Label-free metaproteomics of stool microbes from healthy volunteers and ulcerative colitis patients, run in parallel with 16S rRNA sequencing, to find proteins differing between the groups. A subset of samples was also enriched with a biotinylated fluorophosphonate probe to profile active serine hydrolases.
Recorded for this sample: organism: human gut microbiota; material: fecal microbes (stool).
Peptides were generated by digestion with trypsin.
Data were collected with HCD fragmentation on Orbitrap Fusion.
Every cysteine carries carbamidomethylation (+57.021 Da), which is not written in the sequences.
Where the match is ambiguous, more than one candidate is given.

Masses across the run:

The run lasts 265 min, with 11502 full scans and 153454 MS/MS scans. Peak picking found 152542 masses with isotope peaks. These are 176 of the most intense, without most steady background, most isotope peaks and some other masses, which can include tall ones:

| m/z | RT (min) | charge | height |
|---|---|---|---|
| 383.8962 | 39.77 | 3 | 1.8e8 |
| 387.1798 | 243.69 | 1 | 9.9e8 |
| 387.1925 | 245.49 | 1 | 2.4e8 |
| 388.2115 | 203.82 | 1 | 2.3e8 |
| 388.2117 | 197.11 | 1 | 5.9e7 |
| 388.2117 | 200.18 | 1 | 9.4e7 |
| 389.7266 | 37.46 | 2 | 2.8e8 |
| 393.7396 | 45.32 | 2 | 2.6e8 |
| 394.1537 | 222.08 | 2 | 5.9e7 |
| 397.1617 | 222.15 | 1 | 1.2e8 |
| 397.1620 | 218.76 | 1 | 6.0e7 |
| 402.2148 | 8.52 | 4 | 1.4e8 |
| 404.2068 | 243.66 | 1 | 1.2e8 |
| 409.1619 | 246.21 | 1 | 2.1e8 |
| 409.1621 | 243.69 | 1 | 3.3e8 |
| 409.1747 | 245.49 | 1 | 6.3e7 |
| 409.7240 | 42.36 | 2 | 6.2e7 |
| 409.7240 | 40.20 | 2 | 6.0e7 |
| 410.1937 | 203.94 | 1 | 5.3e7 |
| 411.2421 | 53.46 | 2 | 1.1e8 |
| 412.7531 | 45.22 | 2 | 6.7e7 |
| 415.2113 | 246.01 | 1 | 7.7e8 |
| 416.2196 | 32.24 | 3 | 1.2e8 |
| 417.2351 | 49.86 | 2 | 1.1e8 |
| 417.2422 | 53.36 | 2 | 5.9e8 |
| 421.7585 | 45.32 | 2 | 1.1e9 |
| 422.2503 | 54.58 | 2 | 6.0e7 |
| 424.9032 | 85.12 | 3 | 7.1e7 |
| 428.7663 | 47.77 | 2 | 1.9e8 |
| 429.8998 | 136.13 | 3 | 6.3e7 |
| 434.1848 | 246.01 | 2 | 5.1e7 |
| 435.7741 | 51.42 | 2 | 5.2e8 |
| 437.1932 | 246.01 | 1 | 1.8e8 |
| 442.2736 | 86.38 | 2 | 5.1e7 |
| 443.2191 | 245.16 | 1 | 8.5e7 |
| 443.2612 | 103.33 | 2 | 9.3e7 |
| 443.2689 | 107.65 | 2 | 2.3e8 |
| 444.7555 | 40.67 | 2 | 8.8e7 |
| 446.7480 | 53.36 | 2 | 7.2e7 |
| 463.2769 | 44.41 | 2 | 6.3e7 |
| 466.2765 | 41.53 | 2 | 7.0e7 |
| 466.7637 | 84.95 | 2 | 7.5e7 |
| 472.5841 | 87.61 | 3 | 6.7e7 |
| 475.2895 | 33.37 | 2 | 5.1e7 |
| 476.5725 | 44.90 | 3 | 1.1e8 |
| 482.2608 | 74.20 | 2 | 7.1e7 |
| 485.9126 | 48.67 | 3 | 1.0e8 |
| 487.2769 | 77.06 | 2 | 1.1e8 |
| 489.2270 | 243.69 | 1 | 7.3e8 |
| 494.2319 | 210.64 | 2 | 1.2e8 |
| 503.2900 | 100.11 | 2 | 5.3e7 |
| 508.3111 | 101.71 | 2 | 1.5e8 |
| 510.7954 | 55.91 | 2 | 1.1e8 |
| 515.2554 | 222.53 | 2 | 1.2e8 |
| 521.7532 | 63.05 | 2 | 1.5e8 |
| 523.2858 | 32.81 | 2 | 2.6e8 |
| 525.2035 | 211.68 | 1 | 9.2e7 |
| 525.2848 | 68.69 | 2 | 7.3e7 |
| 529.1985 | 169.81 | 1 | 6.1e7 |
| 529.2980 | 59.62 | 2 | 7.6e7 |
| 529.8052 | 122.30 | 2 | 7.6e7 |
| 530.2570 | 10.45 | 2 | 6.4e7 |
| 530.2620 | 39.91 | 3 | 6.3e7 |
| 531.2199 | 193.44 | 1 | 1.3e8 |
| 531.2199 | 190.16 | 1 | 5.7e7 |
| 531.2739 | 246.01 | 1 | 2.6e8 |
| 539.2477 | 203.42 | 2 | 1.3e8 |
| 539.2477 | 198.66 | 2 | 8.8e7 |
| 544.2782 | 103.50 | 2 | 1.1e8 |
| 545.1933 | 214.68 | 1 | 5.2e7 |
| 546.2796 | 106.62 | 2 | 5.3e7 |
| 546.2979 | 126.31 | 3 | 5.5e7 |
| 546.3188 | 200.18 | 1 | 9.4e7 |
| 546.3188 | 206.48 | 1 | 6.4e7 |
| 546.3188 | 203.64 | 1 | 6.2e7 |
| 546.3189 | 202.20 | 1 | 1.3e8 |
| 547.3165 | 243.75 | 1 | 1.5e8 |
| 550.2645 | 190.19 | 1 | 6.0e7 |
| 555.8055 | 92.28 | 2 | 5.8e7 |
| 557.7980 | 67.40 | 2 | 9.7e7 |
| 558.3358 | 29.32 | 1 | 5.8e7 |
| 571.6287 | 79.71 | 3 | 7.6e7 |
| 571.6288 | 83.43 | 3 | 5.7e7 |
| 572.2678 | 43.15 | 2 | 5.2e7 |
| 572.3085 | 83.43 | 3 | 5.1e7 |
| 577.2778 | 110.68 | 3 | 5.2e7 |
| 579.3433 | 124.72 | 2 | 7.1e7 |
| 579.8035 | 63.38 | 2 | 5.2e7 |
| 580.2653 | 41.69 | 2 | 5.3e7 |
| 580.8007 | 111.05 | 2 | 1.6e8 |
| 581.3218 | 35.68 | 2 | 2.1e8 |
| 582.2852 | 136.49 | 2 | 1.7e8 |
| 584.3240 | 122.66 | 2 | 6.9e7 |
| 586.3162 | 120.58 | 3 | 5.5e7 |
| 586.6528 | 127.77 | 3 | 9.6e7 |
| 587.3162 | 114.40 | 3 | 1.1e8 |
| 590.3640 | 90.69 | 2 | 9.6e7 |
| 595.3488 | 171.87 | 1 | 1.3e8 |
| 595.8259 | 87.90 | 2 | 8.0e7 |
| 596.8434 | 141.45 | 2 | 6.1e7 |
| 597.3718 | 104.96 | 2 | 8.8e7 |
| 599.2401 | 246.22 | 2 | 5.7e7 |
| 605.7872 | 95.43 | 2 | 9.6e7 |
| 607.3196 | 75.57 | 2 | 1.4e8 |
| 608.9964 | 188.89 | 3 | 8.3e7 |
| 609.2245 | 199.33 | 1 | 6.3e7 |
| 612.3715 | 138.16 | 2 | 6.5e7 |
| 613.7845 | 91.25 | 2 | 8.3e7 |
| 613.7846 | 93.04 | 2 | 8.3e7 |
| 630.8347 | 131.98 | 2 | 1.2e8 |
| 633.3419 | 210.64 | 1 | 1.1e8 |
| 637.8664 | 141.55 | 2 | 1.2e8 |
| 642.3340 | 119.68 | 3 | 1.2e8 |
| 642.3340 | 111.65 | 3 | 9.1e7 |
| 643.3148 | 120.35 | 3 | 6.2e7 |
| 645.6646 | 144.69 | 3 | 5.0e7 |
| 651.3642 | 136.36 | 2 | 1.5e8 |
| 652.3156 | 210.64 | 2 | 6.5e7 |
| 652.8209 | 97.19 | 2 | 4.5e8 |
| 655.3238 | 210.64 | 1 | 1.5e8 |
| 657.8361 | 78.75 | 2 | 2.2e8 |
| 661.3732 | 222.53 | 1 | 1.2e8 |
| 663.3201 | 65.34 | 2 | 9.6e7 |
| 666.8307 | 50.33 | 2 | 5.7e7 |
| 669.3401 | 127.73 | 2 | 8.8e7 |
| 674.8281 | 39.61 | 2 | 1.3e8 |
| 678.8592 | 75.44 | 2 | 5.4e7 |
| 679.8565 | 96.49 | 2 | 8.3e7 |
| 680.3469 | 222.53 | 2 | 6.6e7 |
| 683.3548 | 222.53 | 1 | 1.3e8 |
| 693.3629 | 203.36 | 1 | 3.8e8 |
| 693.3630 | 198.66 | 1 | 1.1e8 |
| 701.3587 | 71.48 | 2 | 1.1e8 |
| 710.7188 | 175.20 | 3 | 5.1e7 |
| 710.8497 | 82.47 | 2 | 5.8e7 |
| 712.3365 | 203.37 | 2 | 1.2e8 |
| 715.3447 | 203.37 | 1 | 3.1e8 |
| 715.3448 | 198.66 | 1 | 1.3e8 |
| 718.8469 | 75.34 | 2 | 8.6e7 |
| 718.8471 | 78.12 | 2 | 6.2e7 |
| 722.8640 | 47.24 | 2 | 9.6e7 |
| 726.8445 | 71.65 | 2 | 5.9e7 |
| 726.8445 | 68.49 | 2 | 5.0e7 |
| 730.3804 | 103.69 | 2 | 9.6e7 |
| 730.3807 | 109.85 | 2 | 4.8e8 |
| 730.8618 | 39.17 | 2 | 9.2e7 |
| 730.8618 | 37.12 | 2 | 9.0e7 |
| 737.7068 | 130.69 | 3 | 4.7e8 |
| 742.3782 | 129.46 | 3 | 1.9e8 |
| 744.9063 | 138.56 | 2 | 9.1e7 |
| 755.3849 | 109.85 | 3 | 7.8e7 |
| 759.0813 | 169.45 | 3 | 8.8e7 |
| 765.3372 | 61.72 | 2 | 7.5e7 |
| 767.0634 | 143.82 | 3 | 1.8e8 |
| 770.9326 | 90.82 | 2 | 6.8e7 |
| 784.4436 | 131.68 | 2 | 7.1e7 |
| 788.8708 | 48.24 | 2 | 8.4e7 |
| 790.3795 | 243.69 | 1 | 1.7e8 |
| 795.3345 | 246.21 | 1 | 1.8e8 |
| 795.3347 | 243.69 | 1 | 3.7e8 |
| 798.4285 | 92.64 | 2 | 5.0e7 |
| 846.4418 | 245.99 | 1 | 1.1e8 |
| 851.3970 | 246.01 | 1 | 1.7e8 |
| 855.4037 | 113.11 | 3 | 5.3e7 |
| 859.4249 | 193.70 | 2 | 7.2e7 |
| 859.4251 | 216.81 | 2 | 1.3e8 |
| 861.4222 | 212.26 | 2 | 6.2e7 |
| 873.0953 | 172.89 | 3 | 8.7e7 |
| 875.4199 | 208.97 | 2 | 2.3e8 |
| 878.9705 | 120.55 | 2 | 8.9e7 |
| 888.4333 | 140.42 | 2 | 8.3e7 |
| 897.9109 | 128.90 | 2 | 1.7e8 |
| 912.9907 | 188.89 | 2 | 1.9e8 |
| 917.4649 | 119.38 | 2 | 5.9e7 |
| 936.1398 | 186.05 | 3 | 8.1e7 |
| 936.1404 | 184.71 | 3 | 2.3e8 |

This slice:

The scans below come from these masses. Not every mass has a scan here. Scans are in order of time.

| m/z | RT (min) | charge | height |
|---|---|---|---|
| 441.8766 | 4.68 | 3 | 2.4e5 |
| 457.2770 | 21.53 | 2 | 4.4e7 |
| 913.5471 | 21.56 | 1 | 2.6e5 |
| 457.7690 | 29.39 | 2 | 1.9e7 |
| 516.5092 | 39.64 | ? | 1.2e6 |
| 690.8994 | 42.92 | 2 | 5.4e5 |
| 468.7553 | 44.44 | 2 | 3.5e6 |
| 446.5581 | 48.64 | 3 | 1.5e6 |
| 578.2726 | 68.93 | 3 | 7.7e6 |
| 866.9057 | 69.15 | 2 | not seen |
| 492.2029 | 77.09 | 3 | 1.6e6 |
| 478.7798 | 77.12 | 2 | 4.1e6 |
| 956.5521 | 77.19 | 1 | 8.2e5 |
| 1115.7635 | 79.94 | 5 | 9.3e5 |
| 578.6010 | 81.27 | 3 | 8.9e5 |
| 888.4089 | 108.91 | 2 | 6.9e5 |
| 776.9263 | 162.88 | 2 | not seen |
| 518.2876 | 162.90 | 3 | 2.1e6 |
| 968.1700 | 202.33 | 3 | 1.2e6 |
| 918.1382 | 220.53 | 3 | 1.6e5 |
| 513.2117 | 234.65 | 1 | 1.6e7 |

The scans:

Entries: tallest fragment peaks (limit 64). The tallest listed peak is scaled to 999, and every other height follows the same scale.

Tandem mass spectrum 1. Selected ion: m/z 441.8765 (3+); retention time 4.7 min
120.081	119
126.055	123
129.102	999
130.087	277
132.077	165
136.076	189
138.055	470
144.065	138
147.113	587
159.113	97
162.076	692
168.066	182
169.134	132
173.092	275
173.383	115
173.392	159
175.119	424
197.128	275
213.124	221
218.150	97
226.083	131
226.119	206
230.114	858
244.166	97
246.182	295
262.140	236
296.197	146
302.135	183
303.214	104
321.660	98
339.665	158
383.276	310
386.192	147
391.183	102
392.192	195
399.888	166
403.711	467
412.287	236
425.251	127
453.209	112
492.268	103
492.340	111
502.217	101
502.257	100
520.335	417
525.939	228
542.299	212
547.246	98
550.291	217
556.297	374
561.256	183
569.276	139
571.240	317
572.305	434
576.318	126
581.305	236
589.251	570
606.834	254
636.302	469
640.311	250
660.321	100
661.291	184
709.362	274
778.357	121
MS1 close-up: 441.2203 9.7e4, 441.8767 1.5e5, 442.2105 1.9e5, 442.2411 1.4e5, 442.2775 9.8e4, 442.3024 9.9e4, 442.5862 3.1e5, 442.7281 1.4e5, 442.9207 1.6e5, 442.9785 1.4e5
Matched peaks: nothing assigned
Candidate peptides: unassigned

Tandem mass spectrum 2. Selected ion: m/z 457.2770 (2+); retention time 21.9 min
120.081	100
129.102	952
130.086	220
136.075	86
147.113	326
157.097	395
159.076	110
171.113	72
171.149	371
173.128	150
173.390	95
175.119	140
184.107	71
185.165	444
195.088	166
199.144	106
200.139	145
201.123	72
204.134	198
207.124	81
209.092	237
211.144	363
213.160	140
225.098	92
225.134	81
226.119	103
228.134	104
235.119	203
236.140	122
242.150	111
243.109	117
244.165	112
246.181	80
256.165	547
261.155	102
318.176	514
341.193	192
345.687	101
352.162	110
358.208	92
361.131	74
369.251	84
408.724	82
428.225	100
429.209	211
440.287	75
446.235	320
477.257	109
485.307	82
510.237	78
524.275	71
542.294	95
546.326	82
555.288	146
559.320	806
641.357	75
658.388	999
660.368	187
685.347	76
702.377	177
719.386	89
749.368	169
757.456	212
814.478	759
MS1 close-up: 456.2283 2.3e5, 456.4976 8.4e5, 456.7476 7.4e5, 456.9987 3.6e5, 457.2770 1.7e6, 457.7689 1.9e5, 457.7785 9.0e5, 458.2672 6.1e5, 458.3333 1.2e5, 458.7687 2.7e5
Matched peaks: y1 147.113, y2 204.134, y3 318.176, y4 446.235, y5 559.320, y6 658.388, y7 757.456, y8 814.478, b2 157.097, b3 256.165, y1-NH3 130.086, y4-H2O 428.225, y4-NH3 429.209, y5-NH3 542.294, y6-NH3 641.357, a2 129.102, internal-VV-CO 171.149, internal-VI-CO 185.165, internal-VV 199.144, internal-VI 213.160, internal-IQ 242.150, internal-QN 243.109, internal-GVVI 369.251, internal-VVIQ 440.287
Candidate peptides:
#1 VGVVIQNGK (high)

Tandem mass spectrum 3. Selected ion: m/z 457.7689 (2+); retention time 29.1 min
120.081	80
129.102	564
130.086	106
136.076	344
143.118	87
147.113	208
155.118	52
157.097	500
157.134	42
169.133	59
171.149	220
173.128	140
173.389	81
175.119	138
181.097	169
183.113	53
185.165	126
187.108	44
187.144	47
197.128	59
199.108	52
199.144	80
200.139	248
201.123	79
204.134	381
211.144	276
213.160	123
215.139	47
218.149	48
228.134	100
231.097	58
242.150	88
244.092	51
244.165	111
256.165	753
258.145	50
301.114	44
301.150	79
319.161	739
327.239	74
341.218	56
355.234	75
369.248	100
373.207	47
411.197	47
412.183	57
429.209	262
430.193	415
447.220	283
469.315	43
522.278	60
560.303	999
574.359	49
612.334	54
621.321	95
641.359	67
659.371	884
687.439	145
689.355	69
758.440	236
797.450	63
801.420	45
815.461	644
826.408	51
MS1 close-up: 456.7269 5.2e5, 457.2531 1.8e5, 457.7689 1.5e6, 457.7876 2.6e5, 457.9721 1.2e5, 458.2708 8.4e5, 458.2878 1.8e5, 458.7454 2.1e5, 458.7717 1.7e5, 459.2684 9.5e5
Relative to scan 2, the neutral mass is about 0.98 Da heavier. Recurring here: scan 2's b2, b3, y1 and y2. Moved by the same mass: scan 2's y3 to 319.161, y4 to 447.220, y5 to 560.303, y6 to 659.371, y7 to 758.440.
Matched peaks: y1 147.113, y2 204.134, y3 319.161, y4 447.220, y5 560.303, y6 659.371, y7 758.440, y8 815.461, b2 157.097, b3 256.165, b4 355.234, y1-NH3 130.086, y2-NH3 187.108, y3-H2O 301.150, y4-H2O 429.209, y4-NH3 430.193, a2 129.102, a4 327.239, internal-VV-CO 171.149, internal-VI-CO 185.165, internal-VV 199.144, internal-VI 213.160, internal-IQ 242.150, internal-QN[Deamidated] 244.092, internal-QN[Deamidated]G 301.114, internal-VIQ 341.218, internal-GVVI 369.248
Candidate peptides:
#1 VGVVIQN[Deamidated]GK (high)

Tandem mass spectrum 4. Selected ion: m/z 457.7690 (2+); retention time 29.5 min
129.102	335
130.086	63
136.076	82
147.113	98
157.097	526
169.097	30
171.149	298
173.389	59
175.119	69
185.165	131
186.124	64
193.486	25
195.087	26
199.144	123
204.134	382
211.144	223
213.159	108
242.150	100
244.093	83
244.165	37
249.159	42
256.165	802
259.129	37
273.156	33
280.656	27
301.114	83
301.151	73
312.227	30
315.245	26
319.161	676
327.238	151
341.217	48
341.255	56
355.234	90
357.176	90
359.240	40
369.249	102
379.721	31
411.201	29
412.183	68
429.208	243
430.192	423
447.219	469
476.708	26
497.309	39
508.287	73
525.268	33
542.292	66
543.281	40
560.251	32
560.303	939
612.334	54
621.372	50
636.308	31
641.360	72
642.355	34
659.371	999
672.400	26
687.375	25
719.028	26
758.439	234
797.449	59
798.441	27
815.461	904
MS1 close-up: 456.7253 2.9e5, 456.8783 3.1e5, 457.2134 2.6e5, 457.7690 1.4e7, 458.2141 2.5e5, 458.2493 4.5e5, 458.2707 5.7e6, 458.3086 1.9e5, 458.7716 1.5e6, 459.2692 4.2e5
The same precursor as scan 3 and at about the same time. Shared peaks include that scan's y1, y2, y3, y4, y5, y6, y7 and y8.
Matched peaks: y1 147.113, y2 204.134, y3 319.161, y4 447.219, y5 560.303, y5^2+ 280.656, y6 659.371, y7 758.439, y7^2+ 379.721, y8 815.461, b2 157.097, b3 256.165, b4 355.234, y1-NH3 130.086, y2-H2O 186.124, y3-H2O 301.151, y4-H2O 429.208, y4-NH3 430.192, y5-NH3 543.281, y8-NH3 798.441, a2 129.102, a4 327.238, internal-VV-CO 171.149, internal-VI-CO 185.165, internal-VV 199.144, internal-VI 213.159, internal-IQ 242.150, internal-QN[Deamidated] 244.093, internal-QN[Deamidated]G 301.114, internal-VVI 312.227, internal-VIQ 341.217, internal-IQN[Deamidated] 357.176, internal-GVVI 369.249
Candidate peptides:
#1 VGVVIQN[Deamidated]GK (high)

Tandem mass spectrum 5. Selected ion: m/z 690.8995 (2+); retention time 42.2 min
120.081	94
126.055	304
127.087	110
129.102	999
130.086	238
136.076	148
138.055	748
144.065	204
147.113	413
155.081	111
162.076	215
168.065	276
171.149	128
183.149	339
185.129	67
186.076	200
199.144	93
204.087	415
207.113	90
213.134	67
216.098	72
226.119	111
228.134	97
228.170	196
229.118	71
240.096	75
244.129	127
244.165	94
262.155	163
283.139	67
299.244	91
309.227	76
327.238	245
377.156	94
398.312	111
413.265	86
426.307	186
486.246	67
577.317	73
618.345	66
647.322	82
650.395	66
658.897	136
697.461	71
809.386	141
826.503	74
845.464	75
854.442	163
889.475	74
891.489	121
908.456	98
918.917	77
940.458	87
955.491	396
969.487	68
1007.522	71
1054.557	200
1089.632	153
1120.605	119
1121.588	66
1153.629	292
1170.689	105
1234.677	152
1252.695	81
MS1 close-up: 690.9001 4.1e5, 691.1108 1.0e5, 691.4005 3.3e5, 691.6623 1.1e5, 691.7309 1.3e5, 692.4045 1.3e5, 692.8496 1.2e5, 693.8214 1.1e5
Matched peaks: nothing assigned
Candidate peptides: no reliable match

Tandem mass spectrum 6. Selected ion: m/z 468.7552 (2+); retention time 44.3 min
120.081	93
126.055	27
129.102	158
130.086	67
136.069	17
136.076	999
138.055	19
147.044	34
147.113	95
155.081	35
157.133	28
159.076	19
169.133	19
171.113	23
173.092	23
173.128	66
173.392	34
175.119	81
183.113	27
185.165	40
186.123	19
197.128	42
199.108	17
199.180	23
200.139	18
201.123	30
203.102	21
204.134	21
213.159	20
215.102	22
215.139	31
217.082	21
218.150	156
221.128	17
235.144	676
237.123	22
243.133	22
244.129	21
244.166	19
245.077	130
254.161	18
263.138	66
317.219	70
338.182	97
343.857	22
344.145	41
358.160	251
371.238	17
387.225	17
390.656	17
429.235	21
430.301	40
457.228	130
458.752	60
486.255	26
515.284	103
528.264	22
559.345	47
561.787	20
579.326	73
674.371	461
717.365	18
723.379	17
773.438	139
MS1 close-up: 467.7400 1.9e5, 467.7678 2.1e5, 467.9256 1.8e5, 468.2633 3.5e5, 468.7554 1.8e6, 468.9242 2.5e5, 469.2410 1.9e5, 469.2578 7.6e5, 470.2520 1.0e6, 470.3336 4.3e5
Matched peaks: y1 147.113, y2 218.150, y3 317.219, y4 430.301, y5 559.345, y6 674.371, y7 773.438, y7^2+ 387.225, b2 263.138, y1-H2O 129.102, y1-NH3 130.086, y2-H2O 200.139, y2-NH3 201.123, a2 235.144, internal-VA 171.113, internal-LV-CO 185.165, internal-LV 213.159, internal-VD 215.102, internal-EL-CO 215.139, internal-DE-CO 217.082, internal-EL 243.133, internal-DE 245.077, internal-VDE 344.145, internal-DEL 358.160, internal-VDEL 457.228, imm. Y 136.076
Candidate peptides:
#1 YVDELVAK (high)

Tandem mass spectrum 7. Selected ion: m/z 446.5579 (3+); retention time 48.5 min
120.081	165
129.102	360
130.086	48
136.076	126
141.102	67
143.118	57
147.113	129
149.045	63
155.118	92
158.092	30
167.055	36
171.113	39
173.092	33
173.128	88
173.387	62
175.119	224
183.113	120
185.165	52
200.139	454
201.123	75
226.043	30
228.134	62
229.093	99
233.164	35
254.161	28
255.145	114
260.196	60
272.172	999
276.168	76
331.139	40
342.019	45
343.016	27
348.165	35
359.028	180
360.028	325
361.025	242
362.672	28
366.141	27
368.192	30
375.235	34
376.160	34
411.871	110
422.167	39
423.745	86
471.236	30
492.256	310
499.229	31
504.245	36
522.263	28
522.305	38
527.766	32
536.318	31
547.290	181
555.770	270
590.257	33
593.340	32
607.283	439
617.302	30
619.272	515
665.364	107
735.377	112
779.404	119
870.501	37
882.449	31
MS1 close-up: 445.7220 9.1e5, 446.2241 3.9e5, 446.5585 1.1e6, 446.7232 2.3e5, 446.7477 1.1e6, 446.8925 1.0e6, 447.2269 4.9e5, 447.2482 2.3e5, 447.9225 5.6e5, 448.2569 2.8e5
Matched peaks: y1 175.119, y2 272.172, y4 492.256, y5 607.283, y6 735.377, y6^2+ 368.192, y7 882.449, y10^2+ 555.770, b2 228.134, y1-NH3 158.092, y2-H2O 254.161, y2-NH3 255.145, y5-NH3 590.257, a2 200.139, internal-IG-CO 143.118, internal-IG 171.113, internal-GGN 229.093, internal-FK 276.168, internal-GGNF 376.160, imm. F 120.081, imm. Y 136.076
Candidate peptides:
#1 NIGGNFKN[Deamidated]GYPR (high)

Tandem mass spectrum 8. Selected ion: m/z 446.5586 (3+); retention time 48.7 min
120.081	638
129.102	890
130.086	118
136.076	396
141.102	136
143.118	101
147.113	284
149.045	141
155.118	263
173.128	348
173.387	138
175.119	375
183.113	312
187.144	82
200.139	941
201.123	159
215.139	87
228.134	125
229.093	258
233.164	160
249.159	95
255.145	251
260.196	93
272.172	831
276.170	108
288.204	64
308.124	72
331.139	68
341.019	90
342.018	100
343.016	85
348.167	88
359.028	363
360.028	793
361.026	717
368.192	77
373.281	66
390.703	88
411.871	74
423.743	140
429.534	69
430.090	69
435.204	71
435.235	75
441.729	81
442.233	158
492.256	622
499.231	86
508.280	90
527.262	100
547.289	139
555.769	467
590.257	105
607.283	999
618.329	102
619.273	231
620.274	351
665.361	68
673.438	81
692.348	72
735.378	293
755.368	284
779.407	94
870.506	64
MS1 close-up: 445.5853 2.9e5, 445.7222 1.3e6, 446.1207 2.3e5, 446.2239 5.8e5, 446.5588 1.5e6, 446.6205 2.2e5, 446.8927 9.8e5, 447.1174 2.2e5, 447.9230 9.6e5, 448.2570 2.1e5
The same precursor as scan 7 and at about the same time. The peaks in common include scan 7's b2, y1, y2, y4, y5, y6, y6^2+ and y10^2+.
Matched peaks: y1 175.119, y2 272.172, y3 435.235, y4 492.256, y5 607.283, y6 735.378, y6^2+ 368.192, y7^2+ 441.729, y9^2+ 527.262, y10^2+ 555.769, b2 228.134, y2-NH3 255.145, y5-NH3 590.257, a2 200.139, internal-GGN 229.093, internal-FK 276.170, imm. F 120.081, imm. Y 136.076
Candidate peptides:
#1 NIGGNFKN[Deamidated]GYPR (high)

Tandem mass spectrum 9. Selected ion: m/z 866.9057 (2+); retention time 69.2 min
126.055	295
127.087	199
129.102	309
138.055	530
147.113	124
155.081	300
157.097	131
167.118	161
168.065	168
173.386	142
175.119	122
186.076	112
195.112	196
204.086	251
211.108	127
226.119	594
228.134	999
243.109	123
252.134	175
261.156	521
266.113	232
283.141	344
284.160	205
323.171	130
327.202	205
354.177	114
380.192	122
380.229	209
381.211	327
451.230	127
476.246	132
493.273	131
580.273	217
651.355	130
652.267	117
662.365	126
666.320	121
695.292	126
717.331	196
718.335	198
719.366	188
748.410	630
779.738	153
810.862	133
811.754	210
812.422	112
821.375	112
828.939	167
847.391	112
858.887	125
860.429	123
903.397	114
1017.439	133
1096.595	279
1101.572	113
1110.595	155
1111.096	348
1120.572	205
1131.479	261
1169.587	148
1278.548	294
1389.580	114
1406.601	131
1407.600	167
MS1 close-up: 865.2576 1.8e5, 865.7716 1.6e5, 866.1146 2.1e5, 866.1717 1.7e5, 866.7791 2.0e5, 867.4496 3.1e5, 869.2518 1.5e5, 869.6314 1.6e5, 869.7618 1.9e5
Matched peaks: y1 147.113, y2 261.156, y5 580.273, y6 717.331, y8 903.397, y9 1017.439, y10 1131.479, y11 1278.548, y12 1406.601, b2 228.134, b3 327.202, y1-H2O 129.102, y12-NH3 1389.580, y12-NH3^2+ 695.292, b2-NH3 211.108, y12 isotope 1407.600
Candidate peptides:
#1 INVQFNNGEHGFDNK (high)

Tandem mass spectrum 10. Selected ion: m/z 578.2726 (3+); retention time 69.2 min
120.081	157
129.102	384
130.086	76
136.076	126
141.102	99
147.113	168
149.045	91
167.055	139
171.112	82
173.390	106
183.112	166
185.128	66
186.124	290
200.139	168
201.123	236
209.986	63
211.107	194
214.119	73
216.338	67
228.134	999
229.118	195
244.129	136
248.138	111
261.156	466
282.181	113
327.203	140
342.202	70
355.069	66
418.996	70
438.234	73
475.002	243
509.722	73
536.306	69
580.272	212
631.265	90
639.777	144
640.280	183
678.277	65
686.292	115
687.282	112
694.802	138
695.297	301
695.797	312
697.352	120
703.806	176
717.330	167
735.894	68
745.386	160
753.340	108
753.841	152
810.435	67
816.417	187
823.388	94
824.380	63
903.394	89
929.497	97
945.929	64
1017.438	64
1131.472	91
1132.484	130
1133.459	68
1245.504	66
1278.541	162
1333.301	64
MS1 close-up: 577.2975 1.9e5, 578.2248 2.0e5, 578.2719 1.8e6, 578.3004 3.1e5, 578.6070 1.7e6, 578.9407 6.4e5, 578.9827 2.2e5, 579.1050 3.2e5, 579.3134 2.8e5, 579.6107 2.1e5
The same neutral mass as scan 9, in a different charge state and at about the same time. Shared peaks include that scan's y1, y2, y5, y6, y8, y9, y10 and y11.
Matched peaks: y1 147.113, y2 261.156, y5 580.272, y6 717.330, y8 903.394, y9 1017.438, y10 1131.472, y11 1278.541, y11^2+ 639.777, y12^2+ 703.806, y13^2+ 753.340, b2 228.134, b3 327.203, y1-H2O 129.102, y1-NH3 130.086, y2-NH3 244.129, y11-NH3^2+ 631.265, y12-H2O^2+ 694.802, y12-NH3^2+ 695.297, b2-NH3 211.107, b4-NH3 438.234, a2 200.139, internal-NV-CO 186.124, internal-NV 214.119, imm. F 120.081, y11^2+ isotope 640.280, y12-NH3^2+ isotope 695.797, y13^2+ isotope 753.841
Candidate peptides:
#1 INVQFNNGEHGFDNK (high)

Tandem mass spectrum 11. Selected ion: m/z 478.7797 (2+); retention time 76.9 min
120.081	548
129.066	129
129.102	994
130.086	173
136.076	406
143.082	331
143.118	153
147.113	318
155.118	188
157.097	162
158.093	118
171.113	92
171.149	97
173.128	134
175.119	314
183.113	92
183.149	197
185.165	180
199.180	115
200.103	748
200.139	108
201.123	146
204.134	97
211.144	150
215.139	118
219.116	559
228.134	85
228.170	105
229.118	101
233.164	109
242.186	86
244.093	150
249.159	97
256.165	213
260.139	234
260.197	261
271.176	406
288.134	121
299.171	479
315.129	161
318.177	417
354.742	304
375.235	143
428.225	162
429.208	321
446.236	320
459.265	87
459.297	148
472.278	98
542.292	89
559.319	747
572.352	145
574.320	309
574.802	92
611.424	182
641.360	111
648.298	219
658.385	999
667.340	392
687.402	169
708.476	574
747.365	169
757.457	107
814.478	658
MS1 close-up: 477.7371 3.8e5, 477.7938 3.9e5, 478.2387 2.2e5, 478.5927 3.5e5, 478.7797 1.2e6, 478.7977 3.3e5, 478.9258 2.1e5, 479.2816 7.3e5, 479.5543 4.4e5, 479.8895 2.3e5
Compared with scan 2, this peptide measures about 43.01 Da heavier. Shared peaks include that scan's y1, y2, y3, y4, y5, y6, y7 and y8. Moved by the same mass: that scan's b2 to 200.103, b3 to 299.171.
Matched peaks: y1 147.113, y2 204.134, y3 318.177, y4 446.236, y5 559.319, y6 658.385, y7 757.457, y8 814.478, b1 143.082, b2 200.103, b3 299.171, y1-H2O 129.102, y1-NH3 130.086, y4-H2O 428.225, y4-NH3 429.208, y5-NH3 542.292, y6-NH3 641.360, a3 271.176, internal-GVV 256.165
Candidate peptides:
#1 [Carbamyl]-VGVVIQNGK (fairly high)

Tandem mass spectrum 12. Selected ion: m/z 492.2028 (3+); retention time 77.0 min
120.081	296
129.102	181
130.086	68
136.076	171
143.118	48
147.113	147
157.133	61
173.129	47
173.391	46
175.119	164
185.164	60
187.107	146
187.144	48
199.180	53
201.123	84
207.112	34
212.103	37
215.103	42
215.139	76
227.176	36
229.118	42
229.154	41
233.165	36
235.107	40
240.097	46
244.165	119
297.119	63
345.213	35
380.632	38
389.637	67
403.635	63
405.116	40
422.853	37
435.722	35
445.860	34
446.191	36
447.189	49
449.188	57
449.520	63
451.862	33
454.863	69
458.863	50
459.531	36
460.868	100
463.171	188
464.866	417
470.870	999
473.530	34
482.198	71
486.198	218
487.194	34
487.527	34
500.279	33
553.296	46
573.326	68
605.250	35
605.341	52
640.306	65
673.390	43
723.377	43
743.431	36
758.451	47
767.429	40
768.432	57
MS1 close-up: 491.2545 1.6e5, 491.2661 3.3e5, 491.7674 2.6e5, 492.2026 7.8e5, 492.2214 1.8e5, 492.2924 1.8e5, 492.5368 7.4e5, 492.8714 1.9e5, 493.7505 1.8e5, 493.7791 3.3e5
Matched peaks: nothing assigned
Candidate peptides: unknown

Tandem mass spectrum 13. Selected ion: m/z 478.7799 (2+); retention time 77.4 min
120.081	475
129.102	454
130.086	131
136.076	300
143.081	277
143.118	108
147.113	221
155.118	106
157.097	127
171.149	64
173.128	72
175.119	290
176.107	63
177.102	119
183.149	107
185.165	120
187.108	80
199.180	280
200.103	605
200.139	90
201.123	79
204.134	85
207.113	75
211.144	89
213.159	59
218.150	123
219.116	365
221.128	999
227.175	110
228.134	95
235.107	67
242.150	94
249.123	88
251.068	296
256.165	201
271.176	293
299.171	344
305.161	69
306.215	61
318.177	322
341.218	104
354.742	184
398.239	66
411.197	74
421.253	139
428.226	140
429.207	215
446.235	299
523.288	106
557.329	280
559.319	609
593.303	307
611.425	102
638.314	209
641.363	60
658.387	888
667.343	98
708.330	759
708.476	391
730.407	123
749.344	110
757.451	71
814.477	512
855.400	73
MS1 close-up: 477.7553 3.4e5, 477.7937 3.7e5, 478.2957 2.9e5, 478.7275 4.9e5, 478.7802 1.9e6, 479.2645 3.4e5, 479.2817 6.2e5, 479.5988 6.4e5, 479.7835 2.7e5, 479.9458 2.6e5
The same precursor as scan 11 and at about the same time. The peaks in common include scan 11's y1, y2, y3, y4, y5, y6, y7 and y8.
Matched peaks: y1 147.113, y2 204.134, y3 318.177, y4 446.235, y5 559.319, y6 658.387, y7 757.451, y8 814.477, b1 143.081, b2 200.103, b3 299.171, b4 398.239, y1-H2O 129.102, y1-NH3 130.086, y2-NH3 187.108, y4-H2O 428.226, y4-NH3 429.207, y6-NH3 641.363, a3 271.176, internal-GVV 256.165, internal-VIQ 341.218
Candidate peptides:
#1 [Carbamyl]-VGVVIQNGK (fairly high)

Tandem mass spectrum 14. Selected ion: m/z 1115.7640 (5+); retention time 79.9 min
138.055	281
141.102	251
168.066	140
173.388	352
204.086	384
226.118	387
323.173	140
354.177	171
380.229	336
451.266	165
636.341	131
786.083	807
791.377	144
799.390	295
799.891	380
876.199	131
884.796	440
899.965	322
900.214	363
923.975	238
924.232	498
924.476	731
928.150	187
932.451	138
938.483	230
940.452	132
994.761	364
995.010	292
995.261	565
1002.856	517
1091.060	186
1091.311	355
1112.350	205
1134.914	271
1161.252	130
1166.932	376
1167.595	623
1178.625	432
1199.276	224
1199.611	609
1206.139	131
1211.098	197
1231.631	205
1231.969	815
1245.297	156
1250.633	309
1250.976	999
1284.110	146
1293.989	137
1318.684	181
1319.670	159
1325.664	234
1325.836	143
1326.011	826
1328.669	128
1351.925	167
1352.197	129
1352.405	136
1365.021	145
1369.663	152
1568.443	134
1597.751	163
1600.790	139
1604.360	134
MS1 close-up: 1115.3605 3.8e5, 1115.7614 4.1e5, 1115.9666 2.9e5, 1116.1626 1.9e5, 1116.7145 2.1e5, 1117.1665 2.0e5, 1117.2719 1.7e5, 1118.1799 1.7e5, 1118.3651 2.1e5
Matched peaks: nothing assigned
Candidate peptides: unknown

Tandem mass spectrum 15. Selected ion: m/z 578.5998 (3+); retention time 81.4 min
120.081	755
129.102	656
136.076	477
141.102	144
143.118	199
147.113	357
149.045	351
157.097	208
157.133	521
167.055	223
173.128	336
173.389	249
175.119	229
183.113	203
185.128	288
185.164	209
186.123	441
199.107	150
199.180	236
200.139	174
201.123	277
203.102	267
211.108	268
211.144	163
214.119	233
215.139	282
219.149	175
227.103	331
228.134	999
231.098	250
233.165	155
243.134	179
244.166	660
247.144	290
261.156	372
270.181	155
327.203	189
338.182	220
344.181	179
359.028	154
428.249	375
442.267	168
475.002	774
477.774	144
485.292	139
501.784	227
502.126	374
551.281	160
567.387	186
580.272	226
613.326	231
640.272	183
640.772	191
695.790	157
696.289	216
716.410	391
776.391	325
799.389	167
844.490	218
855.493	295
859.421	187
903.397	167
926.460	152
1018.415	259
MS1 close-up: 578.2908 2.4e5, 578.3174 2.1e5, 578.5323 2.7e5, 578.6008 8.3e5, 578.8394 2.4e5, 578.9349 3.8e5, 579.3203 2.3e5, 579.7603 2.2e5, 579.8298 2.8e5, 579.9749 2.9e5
Against scan 9, the neutral mass is about 0.98 Da heavier. Shared peaks include that scan's b2, b3, y1, y2, y5 and y8. Shifted by that mass: that scan's y9 to 1018.415.
Matched peaks: y1 147.113, y2 261.156, y5 580.272, y8 903.397, y9 1018.415, y11^2+ 640.272, b2 228.134, b3 327.203, y1-H2O 129.102, y12-NH3^2+ 695.790, b2-NH3 211.108, a2 200.139, imm. F 120.081, y11^2+ isotope 640.772, y12-NH3^2+ isotope 696.289
Candidate peptides:
#1 INVQFNN[Deamidated]GEHGFDNK (fairly high)

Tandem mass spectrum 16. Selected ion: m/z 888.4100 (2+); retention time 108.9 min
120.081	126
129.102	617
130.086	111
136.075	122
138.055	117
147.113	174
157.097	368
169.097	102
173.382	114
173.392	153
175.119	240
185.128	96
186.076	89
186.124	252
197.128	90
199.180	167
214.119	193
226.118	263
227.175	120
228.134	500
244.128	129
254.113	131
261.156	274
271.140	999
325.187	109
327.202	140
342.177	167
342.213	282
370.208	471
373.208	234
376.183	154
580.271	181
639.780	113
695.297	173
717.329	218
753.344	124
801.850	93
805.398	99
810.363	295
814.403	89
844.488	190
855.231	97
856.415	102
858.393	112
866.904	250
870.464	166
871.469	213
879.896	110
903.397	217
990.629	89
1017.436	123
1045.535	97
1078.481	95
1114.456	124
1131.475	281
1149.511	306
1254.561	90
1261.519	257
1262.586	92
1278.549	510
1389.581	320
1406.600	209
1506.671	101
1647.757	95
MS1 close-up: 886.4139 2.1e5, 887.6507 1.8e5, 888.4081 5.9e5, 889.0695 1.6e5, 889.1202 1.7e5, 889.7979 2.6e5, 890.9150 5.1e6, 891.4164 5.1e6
Against scan 9, this peptide measures about 43.01 Da heavier. Recurring here: scan 9's y2, y5, y6, y8, y9, y10, y11 and y12. Shifted by that mass: scan 9's b2 to 271.140, b3 to 370.208.
Matched peaks: y1 147.113, y2 261.156, y3 376.183, y5 580.271, y6 717.329, y8 903.397, y9 1017.436, y10 1131.475, y11 1278.549, y11^2+ 639.780, y12 1406.600, y13^2+ 753.344, y14^2+ 810.363, b1 157.097, b2 271.140, b3 370.208, y1-NH3 130.086, y2-NH3 244.128, y10-NH3 1114.456, y11-NH3 1261.519, y12-NH3 1389.581, y12-NH3^2+ 695.297, y14-NH3^2+ 801.850, b2-NH3 254.113, a1 129.102, a3 342.213, prec-NH3^2+ 879.896, internal-NV-CO 186.124, internal-NV 214.119, internal-VQ 228.134, internal-NVQ 342.177, imm. F 120.081
Candidate peptides:
#1 [Carbamyl]-INVQFNNGEHGFDNK (fairly high)

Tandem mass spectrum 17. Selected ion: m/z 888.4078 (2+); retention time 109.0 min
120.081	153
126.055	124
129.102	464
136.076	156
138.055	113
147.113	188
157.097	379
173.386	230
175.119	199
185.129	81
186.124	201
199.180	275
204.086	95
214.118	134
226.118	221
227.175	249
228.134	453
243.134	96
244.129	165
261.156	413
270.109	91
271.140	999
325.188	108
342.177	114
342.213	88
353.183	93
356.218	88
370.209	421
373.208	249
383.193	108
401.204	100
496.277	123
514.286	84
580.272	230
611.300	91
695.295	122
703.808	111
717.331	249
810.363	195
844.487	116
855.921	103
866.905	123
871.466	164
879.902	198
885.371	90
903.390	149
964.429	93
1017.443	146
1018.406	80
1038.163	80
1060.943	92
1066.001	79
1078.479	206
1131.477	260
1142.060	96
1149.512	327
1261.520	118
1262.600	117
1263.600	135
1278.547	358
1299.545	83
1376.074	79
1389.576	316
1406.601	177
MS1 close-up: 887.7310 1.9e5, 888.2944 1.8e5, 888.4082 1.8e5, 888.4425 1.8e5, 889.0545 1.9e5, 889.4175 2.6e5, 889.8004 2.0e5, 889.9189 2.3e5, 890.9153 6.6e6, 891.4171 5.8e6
The same precursor as scan 16 and at about the same time. Shared peaks include that scan's y5, y6, y8, y9, y10, y11, y12 and y14^2+.
Matched peaks: y1 147.113, y2 261.156, y5 580.272, y6 717.331, y8 903.390, y9 1017.443, y10 1131.477, y11 1278.547, y12 1406.601, y12^2+ 703.808, y14^2+ 810.363, b1 157.097, b2 271.140, b3 370.209, y2-NH3 244.129, y11-NH3 1261.520, y12-NH3 1389.576, y12-NH3^2+ 695.295, b3-NH3 353.183, a1 129.102, a3 342.213, prec-NH3^2+ 879.902, internal-NV-CO 186.124, internal-NV 214.118, internal-VQ 228.134, internal-NVQ 342.177, imm. F 120.081
Candidate peptides:
#1 [Carbamyl]-INVQFNNGEHGFDNK (fairly high)

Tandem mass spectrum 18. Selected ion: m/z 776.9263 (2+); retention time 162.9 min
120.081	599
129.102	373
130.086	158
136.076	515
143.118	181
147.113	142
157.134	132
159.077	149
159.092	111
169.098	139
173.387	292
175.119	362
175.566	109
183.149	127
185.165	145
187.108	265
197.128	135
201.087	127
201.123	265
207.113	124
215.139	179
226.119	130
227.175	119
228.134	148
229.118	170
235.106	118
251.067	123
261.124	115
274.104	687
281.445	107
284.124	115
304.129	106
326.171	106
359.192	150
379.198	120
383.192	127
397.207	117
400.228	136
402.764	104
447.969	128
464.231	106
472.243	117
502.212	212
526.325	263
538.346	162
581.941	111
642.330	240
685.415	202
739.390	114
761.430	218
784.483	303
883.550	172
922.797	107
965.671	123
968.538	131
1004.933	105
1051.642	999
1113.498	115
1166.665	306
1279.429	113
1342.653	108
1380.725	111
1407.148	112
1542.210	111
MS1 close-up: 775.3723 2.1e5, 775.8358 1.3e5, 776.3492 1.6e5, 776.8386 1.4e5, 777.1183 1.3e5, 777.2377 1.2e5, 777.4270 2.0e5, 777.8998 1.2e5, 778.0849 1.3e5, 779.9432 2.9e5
Matched peaks: y1 175.119, y4 538.346, y5 685.415, y6 784.483, y7 883.550, y9 1051.642, y9^2+ 526.325, y10 1166.665, b2 159.077, b3 274.104, b5 502.212, internal-DPA 284.124, internal-IDP 326.171, internal-DPAV 383.192, internal-IDPA 397.207, imm. F 120.081
Candidate peptides:
#1 TGDIDPAVVFHLIR (high)

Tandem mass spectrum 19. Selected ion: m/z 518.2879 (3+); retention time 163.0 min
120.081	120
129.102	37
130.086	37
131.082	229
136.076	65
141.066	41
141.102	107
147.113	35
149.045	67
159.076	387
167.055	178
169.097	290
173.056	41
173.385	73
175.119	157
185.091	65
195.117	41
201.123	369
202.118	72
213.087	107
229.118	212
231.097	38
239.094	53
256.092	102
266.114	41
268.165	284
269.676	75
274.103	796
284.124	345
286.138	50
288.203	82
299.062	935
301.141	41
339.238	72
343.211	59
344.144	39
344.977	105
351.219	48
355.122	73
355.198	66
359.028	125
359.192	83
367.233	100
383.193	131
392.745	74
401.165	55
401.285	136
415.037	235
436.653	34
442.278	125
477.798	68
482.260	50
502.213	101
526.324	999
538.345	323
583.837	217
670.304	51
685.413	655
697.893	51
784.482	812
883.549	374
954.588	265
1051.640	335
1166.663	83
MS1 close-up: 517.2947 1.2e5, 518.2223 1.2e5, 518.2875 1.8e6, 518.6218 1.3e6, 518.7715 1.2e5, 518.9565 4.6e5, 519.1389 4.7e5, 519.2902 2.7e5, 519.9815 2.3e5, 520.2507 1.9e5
The same neutral mass as scan 18, at another charge and at about the same time. Recurring here: that scan's y1, y4, y5, y6, y7, y9, y9^2+ and y10.
Matched peaks: y1 175.119, y2 288.203, y3 401.285, y4 538.345, y4^2+ 269.676, y5 685.413, y5^2+ 343.211, y6 784.482, y6^2+ 392.745, y7 883.549, y7^2+ 442.278, y8 954.588, y8^2+ 477.798, y9 1051.640, y9^2+ 526.324, y10 1166.663, y10^2+ 583.837, y12^2+ 697.893, b2 159.076, b3 274.103, b5 502.213, b7 670.304, b2-H2O 141.066, b3-H2O 256.092, a2 131.082, internal-PA-CO 141.102, internal-PA 169.097, internal-GD 173.056, internal-DP-CO 185.091, internal-DI-CO 201.123, internal-DP 213.087, internal-DI 229.118, internal-PAV 268.165, internal-DPA 284.124, internal-GDI 286.138, internal-DID 344.144, internal-PAVV 367.233, internal-DPAV 383.193, internal-GDID 401.165, imm. F 120.081
Candidate peptides:
#1 TGDIDPAVVFHLIR (high)

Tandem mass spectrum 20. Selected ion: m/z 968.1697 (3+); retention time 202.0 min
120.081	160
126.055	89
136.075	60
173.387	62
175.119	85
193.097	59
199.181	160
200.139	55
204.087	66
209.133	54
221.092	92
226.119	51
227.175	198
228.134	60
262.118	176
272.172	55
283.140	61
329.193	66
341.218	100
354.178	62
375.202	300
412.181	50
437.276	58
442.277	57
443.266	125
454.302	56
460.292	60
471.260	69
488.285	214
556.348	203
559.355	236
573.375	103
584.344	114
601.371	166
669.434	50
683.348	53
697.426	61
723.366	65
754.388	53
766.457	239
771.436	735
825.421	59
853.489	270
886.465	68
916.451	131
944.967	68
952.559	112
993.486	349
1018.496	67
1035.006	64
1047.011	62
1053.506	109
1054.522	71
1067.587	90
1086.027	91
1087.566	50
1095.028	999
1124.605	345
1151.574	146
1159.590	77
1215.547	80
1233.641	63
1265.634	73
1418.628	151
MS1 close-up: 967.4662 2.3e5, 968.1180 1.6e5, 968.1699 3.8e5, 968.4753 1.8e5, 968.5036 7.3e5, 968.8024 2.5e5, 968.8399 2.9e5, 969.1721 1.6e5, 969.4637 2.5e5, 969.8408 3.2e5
Matched peaks: nothing assigned
Candidate peptides: no reliable match

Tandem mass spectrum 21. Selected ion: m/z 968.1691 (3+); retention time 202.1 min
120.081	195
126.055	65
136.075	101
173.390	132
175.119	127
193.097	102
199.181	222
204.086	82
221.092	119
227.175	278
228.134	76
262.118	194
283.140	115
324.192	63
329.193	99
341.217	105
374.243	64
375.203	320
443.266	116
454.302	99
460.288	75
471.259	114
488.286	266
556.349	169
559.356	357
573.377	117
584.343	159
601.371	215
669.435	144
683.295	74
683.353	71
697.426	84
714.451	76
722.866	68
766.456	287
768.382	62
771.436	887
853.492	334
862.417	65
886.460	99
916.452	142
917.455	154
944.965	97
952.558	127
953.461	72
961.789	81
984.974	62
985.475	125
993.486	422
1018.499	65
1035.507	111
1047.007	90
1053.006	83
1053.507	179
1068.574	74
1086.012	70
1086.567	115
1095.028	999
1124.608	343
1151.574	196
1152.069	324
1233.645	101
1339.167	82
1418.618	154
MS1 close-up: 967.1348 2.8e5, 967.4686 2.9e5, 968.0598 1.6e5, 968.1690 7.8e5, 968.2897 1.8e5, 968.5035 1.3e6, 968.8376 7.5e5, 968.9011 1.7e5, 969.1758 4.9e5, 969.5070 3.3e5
Matched peaks: nothing assigned
Candidate peptides: not identified

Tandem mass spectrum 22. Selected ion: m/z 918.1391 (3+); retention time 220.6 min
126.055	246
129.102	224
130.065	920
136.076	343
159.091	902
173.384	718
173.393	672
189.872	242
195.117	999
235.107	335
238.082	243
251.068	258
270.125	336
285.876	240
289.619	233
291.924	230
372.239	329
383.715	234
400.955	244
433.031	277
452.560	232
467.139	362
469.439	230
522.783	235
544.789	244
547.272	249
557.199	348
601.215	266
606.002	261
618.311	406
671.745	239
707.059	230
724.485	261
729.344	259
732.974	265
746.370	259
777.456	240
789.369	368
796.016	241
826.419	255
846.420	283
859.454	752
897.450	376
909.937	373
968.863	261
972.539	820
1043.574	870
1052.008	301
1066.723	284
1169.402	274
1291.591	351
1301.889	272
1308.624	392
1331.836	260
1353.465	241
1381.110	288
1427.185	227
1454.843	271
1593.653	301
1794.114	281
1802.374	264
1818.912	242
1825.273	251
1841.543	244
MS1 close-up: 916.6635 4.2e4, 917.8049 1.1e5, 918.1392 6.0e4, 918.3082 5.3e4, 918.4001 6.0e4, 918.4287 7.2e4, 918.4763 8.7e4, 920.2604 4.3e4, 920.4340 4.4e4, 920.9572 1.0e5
Matched peaks: nothing assigned
Candidate peptides: unknown

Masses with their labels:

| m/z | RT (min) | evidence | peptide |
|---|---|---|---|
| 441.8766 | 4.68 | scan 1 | unknown |
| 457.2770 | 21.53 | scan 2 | VGVVIQNGK |
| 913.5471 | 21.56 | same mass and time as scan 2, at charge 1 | VGVVIQNGK |
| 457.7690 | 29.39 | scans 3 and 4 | VGVVIQN[Deamidated]GK |
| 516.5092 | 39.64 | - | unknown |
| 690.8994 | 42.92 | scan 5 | unknown |
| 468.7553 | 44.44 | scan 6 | YVDELVAK |
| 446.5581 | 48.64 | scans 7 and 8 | NIGGNFKN[Deamidated]GYPR |
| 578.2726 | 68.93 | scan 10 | INVQFNNGEHGFDNK |
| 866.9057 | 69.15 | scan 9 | INVQFNNGEHGFDNK |
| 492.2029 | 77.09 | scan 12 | unknown |
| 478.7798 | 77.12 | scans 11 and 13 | [Carbamyl]-VGVVIQNGK |
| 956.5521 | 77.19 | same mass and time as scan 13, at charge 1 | [Carbamyl]-VGVVIQNGK |
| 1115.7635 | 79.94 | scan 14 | unknown |
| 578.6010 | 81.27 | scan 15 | INVQFNN[Deamidated]GEHGFDNK |
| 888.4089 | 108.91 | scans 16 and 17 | [Carbamyl]-INVQFNNGEHGFDNK |
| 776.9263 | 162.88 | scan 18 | TGDIDPAVVFHLIR |
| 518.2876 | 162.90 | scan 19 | TGDIDPAVVFHLIR |
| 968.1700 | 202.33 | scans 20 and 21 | unknown |
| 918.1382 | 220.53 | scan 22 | unknown |
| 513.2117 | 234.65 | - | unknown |